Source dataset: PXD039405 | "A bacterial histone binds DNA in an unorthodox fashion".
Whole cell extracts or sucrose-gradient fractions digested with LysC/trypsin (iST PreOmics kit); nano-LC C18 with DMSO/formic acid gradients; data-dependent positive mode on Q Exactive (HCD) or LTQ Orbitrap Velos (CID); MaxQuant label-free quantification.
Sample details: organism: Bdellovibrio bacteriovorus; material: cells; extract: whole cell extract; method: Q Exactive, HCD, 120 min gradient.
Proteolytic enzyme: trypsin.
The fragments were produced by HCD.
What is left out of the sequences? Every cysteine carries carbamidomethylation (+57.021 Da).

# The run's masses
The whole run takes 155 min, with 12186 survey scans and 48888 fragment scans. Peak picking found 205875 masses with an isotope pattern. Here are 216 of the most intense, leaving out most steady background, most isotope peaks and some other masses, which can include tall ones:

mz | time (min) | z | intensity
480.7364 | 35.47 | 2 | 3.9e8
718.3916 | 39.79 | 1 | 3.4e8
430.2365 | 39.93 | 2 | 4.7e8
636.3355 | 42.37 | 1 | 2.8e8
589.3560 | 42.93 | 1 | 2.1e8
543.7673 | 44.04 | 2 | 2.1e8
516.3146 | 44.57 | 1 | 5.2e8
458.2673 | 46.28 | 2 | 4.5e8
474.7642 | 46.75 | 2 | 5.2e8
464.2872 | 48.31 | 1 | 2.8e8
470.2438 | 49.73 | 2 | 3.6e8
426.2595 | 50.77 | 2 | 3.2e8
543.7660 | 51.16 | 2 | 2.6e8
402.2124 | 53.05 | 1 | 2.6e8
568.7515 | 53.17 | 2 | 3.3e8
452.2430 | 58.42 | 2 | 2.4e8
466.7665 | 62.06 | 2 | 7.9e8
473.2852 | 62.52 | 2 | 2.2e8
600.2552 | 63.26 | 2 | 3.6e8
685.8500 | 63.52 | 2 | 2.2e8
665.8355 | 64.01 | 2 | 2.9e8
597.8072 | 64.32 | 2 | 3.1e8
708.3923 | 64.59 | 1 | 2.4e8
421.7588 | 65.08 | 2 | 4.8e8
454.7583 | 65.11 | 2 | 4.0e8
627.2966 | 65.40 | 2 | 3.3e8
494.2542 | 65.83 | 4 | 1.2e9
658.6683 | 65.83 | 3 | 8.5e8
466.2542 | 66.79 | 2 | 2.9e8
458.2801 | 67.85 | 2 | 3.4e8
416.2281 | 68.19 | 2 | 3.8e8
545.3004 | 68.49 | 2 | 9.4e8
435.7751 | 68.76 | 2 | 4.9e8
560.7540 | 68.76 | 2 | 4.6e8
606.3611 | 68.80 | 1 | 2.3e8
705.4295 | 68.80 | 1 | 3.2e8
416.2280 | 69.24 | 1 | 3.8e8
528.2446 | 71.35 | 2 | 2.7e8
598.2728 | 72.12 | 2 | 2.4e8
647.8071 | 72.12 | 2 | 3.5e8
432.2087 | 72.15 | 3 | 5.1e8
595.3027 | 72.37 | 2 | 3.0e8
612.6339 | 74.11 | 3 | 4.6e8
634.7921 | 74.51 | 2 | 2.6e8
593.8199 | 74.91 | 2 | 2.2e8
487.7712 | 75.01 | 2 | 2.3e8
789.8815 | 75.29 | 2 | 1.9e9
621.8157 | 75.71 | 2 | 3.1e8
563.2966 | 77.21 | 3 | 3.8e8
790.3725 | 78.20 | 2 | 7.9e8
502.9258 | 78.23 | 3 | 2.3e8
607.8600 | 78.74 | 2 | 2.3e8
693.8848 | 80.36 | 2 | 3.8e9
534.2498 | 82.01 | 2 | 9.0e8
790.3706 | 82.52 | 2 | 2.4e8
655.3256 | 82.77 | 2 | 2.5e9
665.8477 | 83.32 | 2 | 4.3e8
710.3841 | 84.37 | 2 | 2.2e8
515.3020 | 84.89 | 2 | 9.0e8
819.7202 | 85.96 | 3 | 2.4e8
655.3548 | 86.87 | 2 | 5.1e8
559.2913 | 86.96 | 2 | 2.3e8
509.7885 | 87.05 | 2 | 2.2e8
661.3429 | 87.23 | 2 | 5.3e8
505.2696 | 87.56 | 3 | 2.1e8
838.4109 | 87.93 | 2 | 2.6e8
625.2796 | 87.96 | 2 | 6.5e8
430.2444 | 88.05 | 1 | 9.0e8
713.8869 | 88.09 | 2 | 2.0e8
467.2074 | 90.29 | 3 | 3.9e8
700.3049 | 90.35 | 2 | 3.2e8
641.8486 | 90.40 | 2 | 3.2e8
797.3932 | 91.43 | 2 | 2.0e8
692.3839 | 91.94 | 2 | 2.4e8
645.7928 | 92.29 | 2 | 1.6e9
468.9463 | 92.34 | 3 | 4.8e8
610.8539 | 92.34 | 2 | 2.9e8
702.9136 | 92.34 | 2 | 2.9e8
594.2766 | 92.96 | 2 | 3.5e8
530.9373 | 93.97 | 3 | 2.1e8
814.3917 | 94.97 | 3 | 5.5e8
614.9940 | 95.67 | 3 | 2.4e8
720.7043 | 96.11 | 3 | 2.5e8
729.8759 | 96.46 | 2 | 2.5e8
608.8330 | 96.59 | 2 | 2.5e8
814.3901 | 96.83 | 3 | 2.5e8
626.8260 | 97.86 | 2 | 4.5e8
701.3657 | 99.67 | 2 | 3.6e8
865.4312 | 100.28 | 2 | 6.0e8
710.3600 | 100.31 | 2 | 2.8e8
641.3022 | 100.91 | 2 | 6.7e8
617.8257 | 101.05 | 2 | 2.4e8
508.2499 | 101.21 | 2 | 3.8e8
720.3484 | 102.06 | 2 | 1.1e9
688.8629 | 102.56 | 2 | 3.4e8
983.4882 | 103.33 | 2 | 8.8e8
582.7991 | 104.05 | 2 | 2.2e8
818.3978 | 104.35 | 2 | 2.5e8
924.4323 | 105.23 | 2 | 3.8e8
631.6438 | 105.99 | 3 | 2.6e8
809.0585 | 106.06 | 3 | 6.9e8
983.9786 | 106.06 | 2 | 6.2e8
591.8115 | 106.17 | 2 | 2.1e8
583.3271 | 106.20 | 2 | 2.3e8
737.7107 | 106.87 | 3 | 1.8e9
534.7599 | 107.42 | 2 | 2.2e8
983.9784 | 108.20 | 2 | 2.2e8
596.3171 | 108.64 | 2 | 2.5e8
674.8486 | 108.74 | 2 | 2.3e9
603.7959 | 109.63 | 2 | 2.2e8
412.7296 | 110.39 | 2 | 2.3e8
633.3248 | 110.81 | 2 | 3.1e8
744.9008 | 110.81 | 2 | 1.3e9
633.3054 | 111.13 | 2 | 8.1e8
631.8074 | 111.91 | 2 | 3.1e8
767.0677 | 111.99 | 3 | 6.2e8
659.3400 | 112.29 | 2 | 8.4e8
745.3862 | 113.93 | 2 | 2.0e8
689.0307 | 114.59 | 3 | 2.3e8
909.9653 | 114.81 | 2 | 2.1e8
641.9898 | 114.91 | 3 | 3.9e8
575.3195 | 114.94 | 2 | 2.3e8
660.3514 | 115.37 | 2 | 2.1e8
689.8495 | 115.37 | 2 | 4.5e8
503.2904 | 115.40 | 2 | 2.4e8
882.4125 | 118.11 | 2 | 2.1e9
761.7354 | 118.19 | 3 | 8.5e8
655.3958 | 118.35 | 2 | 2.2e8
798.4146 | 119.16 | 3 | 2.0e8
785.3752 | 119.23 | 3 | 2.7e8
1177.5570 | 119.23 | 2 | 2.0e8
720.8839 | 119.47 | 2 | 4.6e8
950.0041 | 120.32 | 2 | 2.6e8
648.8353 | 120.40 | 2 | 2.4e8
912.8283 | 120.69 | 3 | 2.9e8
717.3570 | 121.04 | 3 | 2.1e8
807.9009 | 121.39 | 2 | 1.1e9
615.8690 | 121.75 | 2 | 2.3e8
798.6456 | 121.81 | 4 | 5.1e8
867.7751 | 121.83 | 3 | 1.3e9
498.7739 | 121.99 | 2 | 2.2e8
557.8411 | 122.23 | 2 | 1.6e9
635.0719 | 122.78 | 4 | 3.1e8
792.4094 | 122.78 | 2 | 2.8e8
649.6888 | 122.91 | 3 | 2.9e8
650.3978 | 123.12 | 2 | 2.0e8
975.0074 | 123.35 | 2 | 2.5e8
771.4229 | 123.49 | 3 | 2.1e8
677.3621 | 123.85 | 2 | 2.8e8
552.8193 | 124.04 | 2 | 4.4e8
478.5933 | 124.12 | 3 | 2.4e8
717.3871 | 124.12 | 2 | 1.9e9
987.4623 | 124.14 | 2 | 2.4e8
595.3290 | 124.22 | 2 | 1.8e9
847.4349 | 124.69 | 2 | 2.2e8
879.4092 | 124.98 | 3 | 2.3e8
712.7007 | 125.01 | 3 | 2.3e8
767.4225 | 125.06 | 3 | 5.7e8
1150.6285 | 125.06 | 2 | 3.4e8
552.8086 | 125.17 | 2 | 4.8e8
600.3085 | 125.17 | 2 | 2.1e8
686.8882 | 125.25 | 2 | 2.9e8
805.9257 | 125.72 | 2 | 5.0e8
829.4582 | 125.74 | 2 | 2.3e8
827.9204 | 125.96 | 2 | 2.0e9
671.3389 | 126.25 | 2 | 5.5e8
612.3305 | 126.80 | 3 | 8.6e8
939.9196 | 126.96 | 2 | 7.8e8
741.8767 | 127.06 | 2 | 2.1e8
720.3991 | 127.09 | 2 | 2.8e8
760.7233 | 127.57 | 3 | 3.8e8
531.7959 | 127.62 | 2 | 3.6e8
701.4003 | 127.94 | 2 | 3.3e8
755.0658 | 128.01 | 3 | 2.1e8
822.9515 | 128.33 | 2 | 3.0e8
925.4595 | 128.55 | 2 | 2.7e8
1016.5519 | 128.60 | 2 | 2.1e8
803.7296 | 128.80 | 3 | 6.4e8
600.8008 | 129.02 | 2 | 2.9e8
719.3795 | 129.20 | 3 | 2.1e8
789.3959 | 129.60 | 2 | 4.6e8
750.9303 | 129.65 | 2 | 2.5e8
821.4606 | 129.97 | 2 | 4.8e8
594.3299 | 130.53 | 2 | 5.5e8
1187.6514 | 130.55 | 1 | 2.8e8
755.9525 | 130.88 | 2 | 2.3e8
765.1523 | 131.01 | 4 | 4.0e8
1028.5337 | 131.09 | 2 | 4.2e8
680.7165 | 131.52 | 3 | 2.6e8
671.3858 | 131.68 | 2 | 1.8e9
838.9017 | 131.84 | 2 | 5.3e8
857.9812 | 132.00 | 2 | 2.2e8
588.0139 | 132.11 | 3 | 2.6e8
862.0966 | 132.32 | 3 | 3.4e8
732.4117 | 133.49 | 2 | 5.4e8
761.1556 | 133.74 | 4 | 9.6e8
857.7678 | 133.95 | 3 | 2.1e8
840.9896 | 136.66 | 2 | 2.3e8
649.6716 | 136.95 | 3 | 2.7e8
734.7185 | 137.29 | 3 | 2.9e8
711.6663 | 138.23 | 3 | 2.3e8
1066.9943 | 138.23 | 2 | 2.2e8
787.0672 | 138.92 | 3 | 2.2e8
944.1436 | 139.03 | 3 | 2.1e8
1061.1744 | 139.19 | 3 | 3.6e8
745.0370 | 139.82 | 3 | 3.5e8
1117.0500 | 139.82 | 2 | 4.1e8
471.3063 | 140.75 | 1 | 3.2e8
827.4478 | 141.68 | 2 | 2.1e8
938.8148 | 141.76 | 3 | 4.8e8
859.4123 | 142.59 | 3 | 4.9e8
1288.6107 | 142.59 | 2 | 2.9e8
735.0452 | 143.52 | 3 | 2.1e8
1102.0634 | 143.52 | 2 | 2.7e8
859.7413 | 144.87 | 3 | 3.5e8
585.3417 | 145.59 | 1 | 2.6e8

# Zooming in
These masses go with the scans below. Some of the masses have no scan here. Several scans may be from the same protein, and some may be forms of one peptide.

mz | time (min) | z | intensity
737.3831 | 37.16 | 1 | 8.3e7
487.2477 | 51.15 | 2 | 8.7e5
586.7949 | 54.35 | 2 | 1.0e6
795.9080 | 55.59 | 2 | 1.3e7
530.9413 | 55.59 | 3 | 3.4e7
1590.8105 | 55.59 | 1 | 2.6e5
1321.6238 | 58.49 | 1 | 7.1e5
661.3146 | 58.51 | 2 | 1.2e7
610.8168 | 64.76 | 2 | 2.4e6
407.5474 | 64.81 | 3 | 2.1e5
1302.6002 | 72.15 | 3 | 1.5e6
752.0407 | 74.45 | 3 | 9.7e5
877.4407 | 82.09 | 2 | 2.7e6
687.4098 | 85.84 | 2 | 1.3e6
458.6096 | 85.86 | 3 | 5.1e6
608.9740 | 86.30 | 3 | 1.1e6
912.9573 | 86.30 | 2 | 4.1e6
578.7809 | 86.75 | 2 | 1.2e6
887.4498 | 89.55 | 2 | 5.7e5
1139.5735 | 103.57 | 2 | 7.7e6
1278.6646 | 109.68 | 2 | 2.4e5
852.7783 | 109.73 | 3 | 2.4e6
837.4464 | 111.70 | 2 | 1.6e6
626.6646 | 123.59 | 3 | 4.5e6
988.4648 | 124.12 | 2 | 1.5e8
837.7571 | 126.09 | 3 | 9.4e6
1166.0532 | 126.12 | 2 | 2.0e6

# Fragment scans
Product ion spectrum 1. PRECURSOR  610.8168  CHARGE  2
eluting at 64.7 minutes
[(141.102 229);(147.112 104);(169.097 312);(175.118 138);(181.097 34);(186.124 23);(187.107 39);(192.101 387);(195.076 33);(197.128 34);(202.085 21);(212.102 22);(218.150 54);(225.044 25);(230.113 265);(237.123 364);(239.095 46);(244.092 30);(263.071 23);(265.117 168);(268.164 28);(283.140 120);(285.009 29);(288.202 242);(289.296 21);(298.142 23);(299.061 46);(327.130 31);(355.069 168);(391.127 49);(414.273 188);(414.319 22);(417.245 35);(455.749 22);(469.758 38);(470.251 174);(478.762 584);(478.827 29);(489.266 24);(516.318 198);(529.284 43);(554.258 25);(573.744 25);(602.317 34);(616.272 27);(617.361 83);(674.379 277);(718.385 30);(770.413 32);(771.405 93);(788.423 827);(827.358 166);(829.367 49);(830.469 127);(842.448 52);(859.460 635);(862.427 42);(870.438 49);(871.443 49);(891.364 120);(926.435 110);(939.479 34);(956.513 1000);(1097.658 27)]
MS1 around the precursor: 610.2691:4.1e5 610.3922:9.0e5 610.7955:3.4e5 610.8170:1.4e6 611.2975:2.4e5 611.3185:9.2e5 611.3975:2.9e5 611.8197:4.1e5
Ions assigned: 141.10 PA-CO internal | 169.10 PA internal | 175.12 y1+ | 237.12 a2+ | 265.12 b2+ | 283.14 PAN internal | 288.20 y2+ | 417.25 y3+ | 469.76 y9-H2O++ | 470.25 y9-NH3++ | 478.76 y9++ | 516.32 y4+ | 529.28 y10++ | 617.36 y5+ | 674.38 y6+ | 770.41 y7-H2O+ | 788.42 y7+ | 859.46 y8+ | 939.48 y9-NH3+ | 956.51 y9+
Proposed peptide: YTPANGTVELR
Chance of being right: 99%

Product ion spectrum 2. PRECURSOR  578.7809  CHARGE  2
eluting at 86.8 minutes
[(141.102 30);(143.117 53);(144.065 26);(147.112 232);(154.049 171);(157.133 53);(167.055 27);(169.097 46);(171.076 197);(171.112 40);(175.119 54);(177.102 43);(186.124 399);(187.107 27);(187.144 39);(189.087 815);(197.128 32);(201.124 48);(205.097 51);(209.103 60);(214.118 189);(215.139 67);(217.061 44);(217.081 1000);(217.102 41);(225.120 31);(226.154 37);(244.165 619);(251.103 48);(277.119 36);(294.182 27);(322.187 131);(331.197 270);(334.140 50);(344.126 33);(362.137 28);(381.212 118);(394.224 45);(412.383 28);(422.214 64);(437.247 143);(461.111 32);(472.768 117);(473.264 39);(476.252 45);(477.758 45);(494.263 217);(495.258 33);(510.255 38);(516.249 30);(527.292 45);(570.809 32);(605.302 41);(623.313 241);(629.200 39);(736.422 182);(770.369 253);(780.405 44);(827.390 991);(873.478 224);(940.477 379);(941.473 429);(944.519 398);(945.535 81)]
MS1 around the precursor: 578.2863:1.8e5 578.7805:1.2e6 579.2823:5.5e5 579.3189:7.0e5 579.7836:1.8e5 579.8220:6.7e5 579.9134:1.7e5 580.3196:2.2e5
Ions assigned: 143.12 LG-CO internal | 147.11 y1+ | 171.11 LG internal | 177.10 GF-CO internal | 189.09 a2+ | 205.10 GF internal | 217.08 b2+ | 226.15 y2-H2O+ | 244.17 y2+ | 251.10 YS internal | 277.12 FE internal | 331.20 y3+ | 334.14 GFE internal | 476.25 y4-H2O+ | 494.26 y4+ | 516.25 b5-H2O+ | 770.37 y6+ | 827.39 y7+ | 940.48 y8+ | 941.47 y8+ isotope
Proposed peptide: SELGFEYSPK
Chance of being right: 99%
Another precursor seems to contribute: NVAHILESFK, 2+, precursor 579.32. Ions: 214.12 b2+ | 294.18 y2+ | 381.21 y3+ | 422.21 b4+ | 510.26 y4+ | 736.42 y6+ | 873.48 y7+ | 944.52 y8+

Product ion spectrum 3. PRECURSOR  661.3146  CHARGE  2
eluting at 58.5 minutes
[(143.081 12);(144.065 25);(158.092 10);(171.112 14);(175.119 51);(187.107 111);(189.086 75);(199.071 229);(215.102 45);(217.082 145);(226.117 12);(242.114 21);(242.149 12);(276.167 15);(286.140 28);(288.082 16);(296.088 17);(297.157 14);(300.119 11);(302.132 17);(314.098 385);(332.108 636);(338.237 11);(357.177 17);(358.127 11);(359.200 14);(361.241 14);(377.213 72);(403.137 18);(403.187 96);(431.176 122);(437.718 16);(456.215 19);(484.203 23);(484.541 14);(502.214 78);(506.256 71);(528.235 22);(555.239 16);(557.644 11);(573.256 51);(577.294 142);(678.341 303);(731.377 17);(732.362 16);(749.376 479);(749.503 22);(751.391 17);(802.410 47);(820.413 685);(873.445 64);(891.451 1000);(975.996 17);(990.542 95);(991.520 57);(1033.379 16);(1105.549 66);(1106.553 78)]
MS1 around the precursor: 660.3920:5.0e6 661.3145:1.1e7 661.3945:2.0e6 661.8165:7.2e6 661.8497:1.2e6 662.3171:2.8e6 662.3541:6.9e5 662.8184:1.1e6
Ions assigned: 143.08 AA internal | 158.09 y1-NH3+ | 171.11 VA internal | 175.12 y1+ | 187.11 DV-CO internal | 189.09 a2+ | 199.07 b2-H2O+ | 215.10 DV internal | 217.08 b2+ | 242.15 VAA internal | 276.17 y2+ | 286.14 DVA internal | 302.13 TAE internal | 314.10 b3-H2O+ | 332.11 b3+ | 357.18 DVAA internal | 359.20 y3-H2O+ | 377.21 y3+ | 431.18 b4+ | 437.72 y9-NH3++ | 484.20 b5-H2O+ | 502.21 b5+ | 506.26 y4+ | 555.24 b6-H2O+ | 573.26 b6+ | 577.29 y5+ | 678.34 y6+ | 749.38 y7+ | 802.41 y8-H2O+ | 820.41 y8+ | 873.45 y9-H2O+ | 891.45 y9+ | 1105.55 y11+ | 1106.55 y11+ isotope
Proposed peptide: DTDVAAATAETTR
Chance of being right: 99%

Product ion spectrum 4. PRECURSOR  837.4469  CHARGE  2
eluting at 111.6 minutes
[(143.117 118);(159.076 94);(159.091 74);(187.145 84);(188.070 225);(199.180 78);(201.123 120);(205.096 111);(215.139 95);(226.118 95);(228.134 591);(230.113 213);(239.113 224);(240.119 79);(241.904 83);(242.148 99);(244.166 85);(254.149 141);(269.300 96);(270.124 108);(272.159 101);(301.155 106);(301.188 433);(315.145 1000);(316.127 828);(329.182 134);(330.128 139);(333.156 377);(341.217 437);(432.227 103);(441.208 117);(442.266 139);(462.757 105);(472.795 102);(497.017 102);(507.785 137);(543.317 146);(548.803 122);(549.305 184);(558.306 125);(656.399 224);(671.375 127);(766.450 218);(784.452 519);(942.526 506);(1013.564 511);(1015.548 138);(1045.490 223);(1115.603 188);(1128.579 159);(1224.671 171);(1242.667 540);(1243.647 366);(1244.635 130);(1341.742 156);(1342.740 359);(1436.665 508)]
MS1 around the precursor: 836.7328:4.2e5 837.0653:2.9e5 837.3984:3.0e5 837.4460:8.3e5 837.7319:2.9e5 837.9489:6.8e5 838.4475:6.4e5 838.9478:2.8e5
Ions assigned: -
Proposed peptide: no reliable match

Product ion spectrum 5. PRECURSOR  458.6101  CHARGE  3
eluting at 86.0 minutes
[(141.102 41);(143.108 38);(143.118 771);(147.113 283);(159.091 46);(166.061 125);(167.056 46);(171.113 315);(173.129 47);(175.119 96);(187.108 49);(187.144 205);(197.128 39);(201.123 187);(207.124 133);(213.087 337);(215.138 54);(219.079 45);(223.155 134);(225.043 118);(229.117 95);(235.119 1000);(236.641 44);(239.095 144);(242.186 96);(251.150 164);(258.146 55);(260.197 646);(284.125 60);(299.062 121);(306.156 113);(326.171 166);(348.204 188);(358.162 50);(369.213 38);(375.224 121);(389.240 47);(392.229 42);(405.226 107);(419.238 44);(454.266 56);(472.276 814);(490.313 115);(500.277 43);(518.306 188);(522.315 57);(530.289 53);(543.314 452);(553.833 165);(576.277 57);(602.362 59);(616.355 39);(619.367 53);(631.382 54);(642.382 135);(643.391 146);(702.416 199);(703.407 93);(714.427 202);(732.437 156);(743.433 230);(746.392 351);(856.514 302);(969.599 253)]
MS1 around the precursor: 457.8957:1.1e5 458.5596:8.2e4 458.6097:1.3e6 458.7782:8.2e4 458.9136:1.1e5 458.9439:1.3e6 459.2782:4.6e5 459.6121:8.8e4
Ions assigned: 143.12 a2+ | 147.11 y1+ | 171.11 b2+ | 173.13 TV-CO internal | 187.14 LT-CO internal | 197.13 LT-H2O internal | 201.12 TV internal | 207.12 PH-CO internal | 213.09 PD internal | 215.14 LT internal | 223.16 HI-CO internal | 229.12 DL internal | 235.12 PH internal | 236.64 y4++ | 242.19 y2-H2O+ | 251.15 HI internal | 260.20 y2+ | 284.13 APD internal | 306.16 APH internal | 326.17 PDL internal | 348.20 PHI internal | 369.21 TVAP internal | 375.22 y3+ | 405.23 b4+ | 419.24 APHI internal | 454.27 y4-H2O+ | 472.28 y4+ | 490.31 a5+ | 518.31 b5+ | 543.31 y5+ | 553.83 y10++ | 602.36 y11++ | 642.38 y6+ | 714.43 b7-H2O+ | 732.44 b7+ | 743.43 y7+ | 856.51 y8+ | 969.60 y9+
Proposed peptide: VAPHILTVAPDLK
Chance of being right: 99%

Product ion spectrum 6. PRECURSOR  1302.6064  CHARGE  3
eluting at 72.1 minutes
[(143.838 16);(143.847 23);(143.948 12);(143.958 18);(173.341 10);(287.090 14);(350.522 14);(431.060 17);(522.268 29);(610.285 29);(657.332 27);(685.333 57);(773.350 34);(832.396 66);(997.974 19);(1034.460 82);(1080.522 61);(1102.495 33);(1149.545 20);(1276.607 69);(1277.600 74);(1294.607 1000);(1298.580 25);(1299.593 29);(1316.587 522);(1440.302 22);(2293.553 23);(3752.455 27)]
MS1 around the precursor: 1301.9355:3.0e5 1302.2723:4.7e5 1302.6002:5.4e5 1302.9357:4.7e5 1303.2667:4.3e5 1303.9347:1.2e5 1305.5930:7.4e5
Ions assigned: -
Proposed peptide: unknown

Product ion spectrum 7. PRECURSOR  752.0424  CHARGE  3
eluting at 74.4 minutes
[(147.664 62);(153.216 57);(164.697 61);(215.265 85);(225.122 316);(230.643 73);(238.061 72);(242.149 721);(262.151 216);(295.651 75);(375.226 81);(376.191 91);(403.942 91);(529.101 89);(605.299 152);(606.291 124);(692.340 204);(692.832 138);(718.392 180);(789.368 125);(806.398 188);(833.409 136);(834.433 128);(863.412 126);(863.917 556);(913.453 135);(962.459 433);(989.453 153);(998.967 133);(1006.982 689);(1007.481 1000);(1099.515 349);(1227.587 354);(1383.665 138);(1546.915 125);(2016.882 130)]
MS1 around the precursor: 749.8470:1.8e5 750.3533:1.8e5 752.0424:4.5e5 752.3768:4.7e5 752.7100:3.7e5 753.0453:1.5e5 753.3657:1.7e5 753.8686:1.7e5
Ions assigned: 225.12 b2-NH3+ | 242.15 b2+ | 262.15 y2+ | 376.19 y3+ | 605.30 y6+ | 692.34 y13++ | 718.39 y7+ | 833.41 y8+ | 863.41 y16++ | 962.46 y9+ | 1006.98 y19++ | 1007.48 y19++ isotope | 1099.52 y10+ | 1227.59 y11+ | 1383.67 y13+
Proposed peptide: LQSTVDNLGVQHEN[Deamidated]ISAANSR
Chance of being right: 98%

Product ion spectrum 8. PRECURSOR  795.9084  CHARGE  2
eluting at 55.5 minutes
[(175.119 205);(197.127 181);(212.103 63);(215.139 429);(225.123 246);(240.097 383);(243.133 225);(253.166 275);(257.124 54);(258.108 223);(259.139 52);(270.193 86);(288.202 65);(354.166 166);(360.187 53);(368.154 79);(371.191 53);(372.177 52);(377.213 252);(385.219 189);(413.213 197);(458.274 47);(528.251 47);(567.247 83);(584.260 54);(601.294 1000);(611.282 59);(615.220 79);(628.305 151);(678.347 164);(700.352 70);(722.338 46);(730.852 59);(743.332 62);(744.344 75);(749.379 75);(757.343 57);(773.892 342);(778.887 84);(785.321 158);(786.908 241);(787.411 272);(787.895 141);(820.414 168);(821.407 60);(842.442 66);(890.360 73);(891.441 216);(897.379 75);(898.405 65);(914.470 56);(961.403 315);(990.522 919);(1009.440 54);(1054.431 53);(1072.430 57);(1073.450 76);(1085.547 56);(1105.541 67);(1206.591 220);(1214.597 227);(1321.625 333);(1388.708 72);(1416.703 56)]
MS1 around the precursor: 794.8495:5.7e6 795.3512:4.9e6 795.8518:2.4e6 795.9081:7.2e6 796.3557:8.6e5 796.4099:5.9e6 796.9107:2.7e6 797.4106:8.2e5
Relative to scan 3, the neutral mass is about 269.19 Da heavier. Shared peaks include that scan's y1+, y3+, y6+, y7+, y8+, y9+ and y11+. Moved by the same mass: that scan's b3+ to 601.29 (b5+ here), b4+ to 700.35 (b6+ here), b6+ to 842.44 (b8+ here).
Ions assigned: 175.12 y1+ | 253.17 b2-NH3+ | 259.14 y2-NH3+ | 270.19 b2+ | 360.19 y3-NH3+ | 377.21 y3+ | 385.22 b3+ | 413.21 b8-NH3++ | 584.26 b5-NH3+ | 601.29 b5+ | 678.35 y6+ | 700.35 b6+ | 730.85 y14-NH3++ | 749.38 y7+ | 786.91 precursor-H2O++ | 787.41 precursor-H2O++ isotope | 820.41 y8+ | 842.44 b8+ | 891.44 y9+ | 990.52 y10+ | 1085.55 b11+ | 1105.54 y11+ | 1206.59 y12+ | 1214.60 b12+ | 1321.63 y13+ | 1388.71 a14+ | 1416.70 b14+
Proposed peptide: IRDTDVAAATAETTR
Chance of being right: 99%
Another precursor seems to contribute: ELEQQAM[Oxidation]DNTHVGT, 2+, precursor 794.85. Ions: 243.13 b2+ | 372.18 b3+ | 628.31 y6+ | 743.33 y7+ | 890.36 y8+ | 961.40 y9+

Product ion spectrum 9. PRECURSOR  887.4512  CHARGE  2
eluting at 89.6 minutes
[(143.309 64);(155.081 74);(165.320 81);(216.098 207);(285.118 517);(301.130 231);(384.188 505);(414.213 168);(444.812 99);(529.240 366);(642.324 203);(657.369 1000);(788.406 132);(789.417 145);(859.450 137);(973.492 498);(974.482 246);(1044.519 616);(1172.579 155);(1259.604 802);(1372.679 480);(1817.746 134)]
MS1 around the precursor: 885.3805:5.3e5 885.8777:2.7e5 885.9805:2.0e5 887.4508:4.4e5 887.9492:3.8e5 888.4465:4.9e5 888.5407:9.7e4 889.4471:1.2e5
Ions assigned: 216.10 b2+ | 285.12 b3-H2O+ | 384.19 b4-H2O+ | 657.37 y6+ | 788.41 y7+ | 859.45 y8+ | 973.49 y9+ | 1044.52 y10+ | 1172.58 y11+ | 1259.60 y12+ | 1372.68 y13+
Proposed peptide: NTSVLSQANAMPNSALR
Chance of being right: 99%

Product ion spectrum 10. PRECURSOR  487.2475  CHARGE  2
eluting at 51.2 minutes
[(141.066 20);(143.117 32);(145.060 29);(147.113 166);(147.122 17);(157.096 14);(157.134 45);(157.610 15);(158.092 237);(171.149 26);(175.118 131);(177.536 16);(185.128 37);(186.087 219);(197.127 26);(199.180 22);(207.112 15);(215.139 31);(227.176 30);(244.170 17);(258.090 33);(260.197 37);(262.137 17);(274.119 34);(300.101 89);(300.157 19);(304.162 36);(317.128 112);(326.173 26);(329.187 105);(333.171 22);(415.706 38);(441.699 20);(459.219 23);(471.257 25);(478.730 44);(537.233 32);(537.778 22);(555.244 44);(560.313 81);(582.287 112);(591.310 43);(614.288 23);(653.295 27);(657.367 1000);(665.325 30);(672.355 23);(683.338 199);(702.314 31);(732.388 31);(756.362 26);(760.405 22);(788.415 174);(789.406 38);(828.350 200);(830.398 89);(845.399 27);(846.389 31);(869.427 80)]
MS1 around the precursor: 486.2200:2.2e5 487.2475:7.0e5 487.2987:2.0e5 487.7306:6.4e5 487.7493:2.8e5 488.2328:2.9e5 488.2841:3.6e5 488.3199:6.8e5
Ions assigned: 157.13 AL-CO internal | 158.09 a2+ | 175.12 y1+ | 185.13 AL internal | 186.09 b2+ | 300.10 b3-NH3+ | 317.13 b3+ | 329.19 y6++ | 478.73 precursor-NH3++ | 560.31 y5+ | 657.37 y6+ | 788.42 y7+
Proposed peptide: NAMPNSALR
Chance of being right: 95%

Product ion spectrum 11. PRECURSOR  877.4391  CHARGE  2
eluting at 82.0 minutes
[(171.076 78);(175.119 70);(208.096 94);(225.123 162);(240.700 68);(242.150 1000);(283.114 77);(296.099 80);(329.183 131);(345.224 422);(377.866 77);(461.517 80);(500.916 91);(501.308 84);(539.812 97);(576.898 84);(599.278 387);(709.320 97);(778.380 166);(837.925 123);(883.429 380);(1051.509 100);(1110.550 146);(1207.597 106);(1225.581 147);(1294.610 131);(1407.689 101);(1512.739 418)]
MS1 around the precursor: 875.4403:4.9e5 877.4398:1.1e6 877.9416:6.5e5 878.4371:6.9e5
Relative to scan 7, this peptide measures about 500.24 Da lighter. The peaks in common include that scan's b2+. Shifted by that mass: scan 7's y10+ to 599.28 (y5+ here), y13+ to 883.43 (y8+ here).
Ions assigned: 225.12 b2-NH3+ | 242.15 b2+ | 329.18 b3+ | 599.28 y5+ | 709.32 y6-H2O+ | 883.43 y8+ | 1110.55 y10+ | 1225.58 y11+ | 1407.69 y13-H2O+ | 1512.74 y14+
Proposed peptide: LQSTVDNLGVQHENIS
Chance of being right: 90%

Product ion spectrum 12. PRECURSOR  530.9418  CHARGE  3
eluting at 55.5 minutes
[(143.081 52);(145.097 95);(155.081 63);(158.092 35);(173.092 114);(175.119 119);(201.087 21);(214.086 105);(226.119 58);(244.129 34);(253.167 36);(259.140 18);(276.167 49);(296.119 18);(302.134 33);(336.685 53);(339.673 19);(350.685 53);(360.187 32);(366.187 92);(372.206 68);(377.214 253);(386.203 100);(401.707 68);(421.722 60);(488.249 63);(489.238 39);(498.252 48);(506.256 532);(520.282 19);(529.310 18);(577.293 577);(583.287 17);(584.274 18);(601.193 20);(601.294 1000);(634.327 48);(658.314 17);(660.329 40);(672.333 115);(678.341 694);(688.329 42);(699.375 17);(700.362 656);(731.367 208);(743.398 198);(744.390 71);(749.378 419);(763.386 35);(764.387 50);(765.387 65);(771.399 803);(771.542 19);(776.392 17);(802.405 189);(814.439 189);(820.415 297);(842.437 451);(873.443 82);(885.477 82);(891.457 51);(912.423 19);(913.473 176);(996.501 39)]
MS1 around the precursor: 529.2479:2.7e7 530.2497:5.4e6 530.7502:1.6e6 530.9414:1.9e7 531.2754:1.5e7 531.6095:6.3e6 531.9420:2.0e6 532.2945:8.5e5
The same neutral mass as scan 8, at another charge and at about the same time. The peaks in common include scan 8's b6+, b8+, y1+, y3+, y6+, y7+, y8+ and y9+.
Ions assigned: 143.08 AA internal | 145.10 AT-CO internal | 155.08 AT-H2O internal | 158.09 y1-NH3+ | 173.09 AT internal | 175.12 y1+ | 201.09 AE internal | 226.12 AAT-H2O internal | 244.13 AAT internal | 253.17 b2-NH3+ | 259.14 y2-NH3+ | 276.17 y2+ | 302.13 TAE internal | 339.67 y6++ | 350.69 b6++ | 360.19 y3-NH3+ | 366.19 y7-H2O++ | 377.21 y3+ | 386.20 b7++ | 401.71 y8-H2O++ | 421.72 b8++ | 488.25 y4-H2O+ | 506.26 y4+ | 577.29 y5+ | 583.29 b5-H2O+ | 601.29 b5+ | 660.33 y6-H2O+ | 678.34 y6+ | 700.36 b6+ | 731.37 y7-H2O+ | 749.38 y7+ | 771.40 b7+ | 802.41 y8-H2O+ | 814.44 a8+ | 820.42 y8+ | 842.44 b8+ | 873.44 y9-H2O+ | 885.48 a9+ | 891.46 y9+ | 913.47 b9+ | 996.50 b10-H2O+
Proposed peptide: IRDTDVAAATAETTR
Chance of being right: 99%

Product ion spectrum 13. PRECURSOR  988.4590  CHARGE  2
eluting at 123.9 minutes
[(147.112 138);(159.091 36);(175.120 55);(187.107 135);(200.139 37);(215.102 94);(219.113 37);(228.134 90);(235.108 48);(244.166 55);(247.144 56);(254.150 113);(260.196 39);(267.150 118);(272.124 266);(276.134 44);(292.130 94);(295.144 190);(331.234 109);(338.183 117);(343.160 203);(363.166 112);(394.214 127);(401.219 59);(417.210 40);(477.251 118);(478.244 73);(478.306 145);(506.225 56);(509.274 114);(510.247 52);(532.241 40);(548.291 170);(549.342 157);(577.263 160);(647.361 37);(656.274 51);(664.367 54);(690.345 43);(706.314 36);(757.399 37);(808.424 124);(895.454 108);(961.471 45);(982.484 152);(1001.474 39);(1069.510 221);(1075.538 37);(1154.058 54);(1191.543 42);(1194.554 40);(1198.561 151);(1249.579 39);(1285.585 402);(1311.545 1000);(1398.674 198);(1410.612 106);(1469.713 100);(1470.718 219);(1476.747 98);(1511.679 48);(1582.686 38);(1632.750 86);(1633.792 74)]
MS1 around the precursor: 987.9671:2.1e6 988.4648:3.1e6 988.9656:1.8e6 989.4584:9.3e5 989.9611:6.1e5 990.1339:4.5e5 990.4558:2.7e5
Ions assigned: 175.12 y1+ | 254.15 VPG internal | 267.15 a2+ | 295.14 b2+ | 394.21 b3+ | 510.25 y4+ | 548.29 b5-H2O+ | 647.36 b6-H2O+ | 656.27 y12++ | 1311.55 y12+ | 1410.61 y13+ | 1511.68 y14+ | 1582.69 y15+
Proposed peptide: FFVATVPGAECGTEGFMR
Chance of being right: 90%

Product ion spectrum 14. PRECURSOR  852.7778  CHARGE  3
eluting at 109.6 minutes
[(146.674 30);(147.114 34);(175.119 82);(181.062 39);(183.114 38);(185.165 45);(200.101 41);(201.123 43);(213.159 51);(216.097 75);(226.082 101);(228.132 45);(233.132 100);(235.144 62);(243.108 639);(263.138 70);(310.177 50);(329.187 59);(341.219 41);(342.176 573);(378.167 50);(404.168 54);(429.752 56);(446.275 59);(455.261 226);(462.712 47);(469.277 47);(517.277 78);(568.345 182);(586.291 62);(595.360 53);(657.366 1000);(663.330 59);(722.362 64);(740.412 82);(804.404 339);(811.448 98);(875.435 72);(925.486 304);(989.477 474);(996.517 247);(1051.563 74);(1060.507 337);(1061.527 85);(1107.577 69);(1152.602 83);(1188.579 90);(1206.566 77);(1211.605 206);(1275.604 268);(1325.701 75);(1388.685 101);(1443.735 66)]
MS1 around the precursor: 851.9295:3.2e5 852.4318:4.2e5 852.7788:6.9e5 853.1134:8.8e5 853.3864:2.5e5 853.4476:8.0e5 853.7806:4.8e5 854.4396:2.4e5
Relative to scan 10, the neutral mass is about 1582.83 Da heavier. The peaks in common include scan 10's y1+, y6+ and y6++.
Ions assigned: 175.12 y1+ | 183.11 LS-H2O internal | 185.17 VL-CO internal | 200.10 QA internal | 201.12 LS internal | 213.16 VL internal | 216.10 NT internal | 226.08 b2-NH3+ | 228.13 QV internal | 243.11 b2+ | 329.19 y6++ | 341.22 QVL internal | 342.18 b3+ | 446.28 y4+ | 455.26 b4+ | 568.35 b5+ | 657.37 y6+ | 804.40 y7+ | 875.44 y8+ | 925.49 y9-CH4SO+ | 989.48 y9+ | 996.52 y10-CH4SO+ | 1051.56 b10-H2O+ | 1060.51 y10+ | 1188.58 y11+ | 1211.61 y12-CH4SO+ | 1275.60 y12+ | 1388.69 y13+
Proposed peptide: NQVLLQANTSVLSQANAM[Oxidation]PNSALR
Chance of being right: 99%

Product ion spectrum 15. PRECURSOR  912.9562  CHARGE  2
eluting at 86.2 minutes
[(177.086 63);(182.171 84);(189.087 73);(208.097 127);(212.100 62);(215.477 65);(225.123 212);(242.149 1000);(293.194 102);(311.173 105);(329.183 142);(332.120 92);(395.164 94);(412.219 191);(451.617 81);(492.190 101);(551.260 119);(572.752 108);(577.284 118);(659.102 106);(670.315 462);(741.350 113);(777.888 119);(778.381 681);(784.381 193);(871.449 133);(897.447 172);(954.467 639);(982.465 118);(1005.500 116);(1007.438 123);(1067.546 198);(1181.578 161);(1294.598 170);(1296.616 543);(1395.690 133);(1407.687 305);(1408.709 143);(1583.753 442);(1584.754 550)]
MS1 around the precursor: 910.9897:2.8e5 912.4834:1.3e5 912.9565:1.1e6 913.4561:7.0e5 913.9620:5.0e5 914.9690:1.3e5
Against scan 11, the neutral mass is about 71.03 Da heavier. The peaks in common include that scan's b2+ and b3+. Shifted by that mass: scan 11's y5+ to 670.32 (y6+ here), y8+ to 954.47 (y9+ here), y10+ to 1181.58 (y11+ here), y11+ to 1296.62 (y12+ here), y14+ to 1583.75 (y15+ here).
Ions assigned: 177.09 y2+ | 189.09 ST internal | 225.12 b2-NH3+ | 242.15 b2+ | 311.17 b3-H2O+ | 329.18 b3+ | 395.16 QHE internal | 412.22 b4-H2O+ | 670.32 y6+ | 741.35 b7-NH3+ | 871.45 b8+ | 897.45 y8+ | 954.47 y9+ | 1067.55 y10+ | 1181.58 y11+ | 1296.62 y12+ | 1395.69 y13+ | 1583.75 y15+ | 1584.75 y15+ isotope
Proposed peptide: LQSTVDNLGVQHENISA
Chance of being right: 99%

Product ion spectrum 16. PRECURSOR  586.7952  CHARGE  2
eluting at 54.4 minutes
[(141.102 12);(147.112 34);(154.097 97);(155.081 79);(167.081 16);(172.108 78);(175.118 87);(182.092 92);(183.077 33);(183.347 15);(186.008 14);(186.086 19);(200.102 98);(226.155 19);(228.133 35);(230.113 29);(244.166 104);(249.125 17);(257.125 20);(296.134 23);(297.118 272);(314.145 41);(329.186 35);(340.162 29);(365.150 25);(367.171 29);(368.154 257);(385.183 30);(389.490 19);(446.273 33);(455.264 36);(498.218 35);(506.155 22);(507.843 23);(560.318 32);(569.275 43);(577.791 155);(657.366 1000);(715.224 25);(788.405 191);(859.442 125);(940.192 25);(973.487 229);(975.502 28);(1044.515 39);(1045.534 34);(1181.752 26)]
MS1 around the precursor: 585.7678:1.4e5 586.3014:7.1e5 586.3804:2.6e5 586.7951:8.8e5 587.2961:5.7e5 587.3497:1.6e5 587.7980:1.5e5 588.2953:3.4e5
Compared with scan 10, the neutral mass is about 199.10 Da heavier. Recurring here: scan 10's y1+, y5+, y6+, y6++ and y7+. Moved by the same mass: that scan's b2+ to 385.18 (b4+ here).
Ions assigned: 172.11 a2+ | 175.12 y1+ | 182.09 b2-H2O+ | 183.08 b2-NH3+ | 186.09 AN internal | 200.10 b2+ | 257.13 ANA internal | 296.13 b3-H2O+ | 297.12 b3-NH3+ | 314.15 b3+ | 329.19 y6++ | 367.17 b4-H2O+ | 368.15 b4-NH3+ | 385.18 b4+ | 446.27 y4+ | 560.32 y5+ | 577.79 precursor-H2O++ | 657.37 y6+ | 788.41 y7+ | 859.44 y8+ | 973.49 y9+ | 1044.52 y10+
Proposed peptide: QANAMPNSALR
Chance of being right: 99%

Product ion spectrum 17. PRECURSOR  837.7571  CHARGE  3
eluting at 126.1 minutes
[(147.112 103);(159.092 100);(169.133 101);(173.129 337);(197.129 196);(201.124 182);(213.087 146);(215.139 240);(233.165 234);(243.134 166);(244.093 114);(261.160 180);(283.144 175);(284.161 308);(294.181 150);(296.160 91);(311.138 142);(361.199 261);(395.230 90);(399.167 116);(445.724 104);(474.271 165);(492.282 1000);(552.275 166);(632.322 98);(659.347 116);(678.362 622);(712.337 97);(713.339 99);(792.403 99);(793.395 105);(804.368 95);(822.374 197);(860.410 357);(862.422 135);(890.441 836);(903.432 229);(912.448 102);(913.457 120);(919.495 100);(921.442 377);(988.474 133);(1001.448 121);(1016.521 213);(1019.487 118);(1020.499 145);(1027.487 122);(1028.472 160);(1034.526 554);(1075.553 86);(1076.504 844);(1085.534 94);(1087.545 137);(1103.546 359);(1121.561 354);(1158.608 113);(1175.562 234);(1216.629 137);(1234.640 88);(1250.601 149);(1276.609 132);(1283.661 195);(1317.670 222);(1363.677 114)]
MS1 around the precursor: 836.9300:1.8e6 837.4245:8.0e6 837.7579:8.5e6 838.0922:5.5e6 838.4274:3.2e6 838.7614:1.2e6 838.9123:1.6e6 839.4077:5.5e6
Ions assigned: 147.11 y1+ | 159.09 immonium W | 173.13 IS-CO internal | 201.12 IS internal | 213.09 PD internal | 215.14 a2+ | 243.13 b2+ | 294.18 y2+ | 296.16 b3-H2O+ | 395.23 y3+ | 399.17 PDW internal | 445.72 y7++ | 474.27 y4-H2O+ | 492.28 y4+ | 552.28 b6-H2O+ | 659.35 b13-H2O++ | 678.36 y5+ | 793.40 y6+ | 804.37 b8-H2O+ | 822.37 b8+ | 890.44 y7+ | 903.43 b9-H2O+ | 921.44 b9+ | 1016.52 b10-H2O+ | 1019.49 y8+ | 1034.53 b10+ | 1076.50 y9+ | 1103.55 b11-H2O+ | 1121.56 b11+ | 1175.56 y10+ | 1216.63 b12-H2O+ | 1234.64 b12+ | 1276.61 y11+ | 1317.67 b13-H2O+
Proposed peptide: ELAAQGHDVISLTVGEPDWPTFK via the M+1 peak
Chance of being right: 99%

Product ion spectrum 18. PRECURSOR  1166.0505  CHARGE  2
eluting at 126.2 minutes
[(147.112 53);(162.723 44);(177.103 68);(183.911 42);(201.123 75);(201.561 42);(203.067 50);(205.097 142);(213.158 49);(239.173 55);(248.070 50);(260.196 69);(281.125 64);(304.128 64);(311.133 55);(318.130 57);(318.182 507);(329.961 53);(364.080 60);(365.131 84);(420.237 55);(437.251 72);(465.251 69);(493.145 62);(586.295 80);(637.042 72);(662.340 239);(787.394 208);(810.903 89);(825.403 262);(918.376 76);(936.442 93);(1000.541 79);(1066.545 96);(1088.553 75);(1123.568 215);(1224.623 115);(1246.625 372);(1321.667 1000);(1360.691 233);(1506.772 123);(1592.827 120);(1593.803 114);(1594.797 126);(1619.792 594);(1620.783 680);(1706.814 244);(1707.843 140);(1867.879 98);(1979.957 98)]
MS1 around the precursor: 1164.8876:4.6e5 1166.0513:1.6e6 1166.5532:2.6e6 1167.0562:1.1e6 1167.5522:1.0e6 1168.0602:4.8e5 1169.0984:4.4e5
Ions assigned: 147.11 y1+ | 177.10 a2+ | 205.10 b2+ | 248.07 CS internal | 260.20 y2+ | 318.18 b3+ | 465.25 b4+ | 662.34 y6+ | 825.40 y7+ | 936.44 y8-NH3+ | 1066.55 y9+ | 1123.57 y10+ | 1224.62 y11+ | 1321.67 y12+ | 1619.79 y15+ | 1620.78 y15+ isotope | 1706.81 y16+
Proposed peptide: GFLFCSPSNPTGLQYSADELK
Chance of being right: 99%

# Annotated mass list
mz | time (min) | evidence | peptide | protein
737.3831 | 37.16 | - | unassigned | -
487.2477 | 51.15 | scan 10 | NAMPNSALR | fliC2
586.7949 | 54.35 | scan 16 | QANAMPNSALR | fliC2
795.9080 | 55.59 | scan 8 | IRDTDVAAATAETTR | fliC2
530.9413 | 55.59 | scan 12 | IRDTDVAAATAETTR | fliC2
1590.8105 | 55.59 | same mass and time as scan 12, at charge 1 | IRDTDVAAATAETTR | fliC2
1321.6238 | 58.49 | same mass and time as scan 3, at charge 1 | DTDVAAATAETTR | fliC2
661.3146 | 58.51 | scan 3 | DTDVAAATAETTR | fliC2
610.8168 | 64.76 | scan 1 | YTPANGTVELR | aspC
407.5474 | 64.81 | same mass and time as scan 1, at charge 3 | YTPANGTVELR | aspC
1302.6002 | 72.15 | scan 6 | unassigned | -
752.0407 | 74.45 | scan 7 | LQSTVDNLGVQHEN[Deamidated]ISAANSR | fliC2
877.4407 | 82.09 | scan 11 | LQSTVDNLGVQHENIS | fliC2
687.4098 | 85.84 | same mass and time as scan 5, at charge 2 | VAPHILTVAPDLK | aspC
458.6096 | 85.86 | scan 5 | VAPHILTVAPDLK | aspC
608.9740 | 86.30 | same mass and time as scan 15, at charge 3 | LQSTVDNLGVQHENISA | fliC2
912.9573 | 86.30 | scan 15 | LQSTVDNLGVQHENISA | fliC2
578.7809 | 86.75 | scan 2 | SELGFEYSPK | aspC
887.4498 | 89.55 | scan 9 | NTSVLSQANAMPNSALR | fliC2
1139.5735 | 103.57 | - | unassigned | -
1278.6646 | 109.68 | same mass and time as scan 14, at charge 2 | NQVLLQANTSVLSQANAM[Oxidation]PNSALR | fliC2
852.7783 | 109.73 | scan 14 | NQVLLQANTSVLSQANAM[Oxidation]PNSALR | fliC2
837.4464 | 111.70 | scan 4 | unassigned | -
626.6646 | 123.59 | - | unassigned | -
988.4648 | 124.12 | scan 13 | FFVATVPGAECGTEGFMR | aspC
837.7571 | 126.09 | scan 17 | ELAAQGHDVISLTVGEPDWPTFK via the M+1 peak | aspC
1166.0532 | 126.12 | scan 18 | GFLFCSPSNPTGLQYSADELK | aspC

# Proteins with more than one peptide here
- Scans 1, 2, 5, 13, 17 and 18: 6 peptides of Aspartate aminotransferase (aspC, Q6MQ59). These scans cover residues 25-47, 64-74, 83-92, 167-187, 217-229 and 358-375 of its 400 residues.
- Scans 3, 7, 8, 9, 10, 11, 12, 14, 15 and 16: 9 peptides of Flagellin (fliC2, Q6H8R6). These scans cover residues 215-274 of its 277 residues.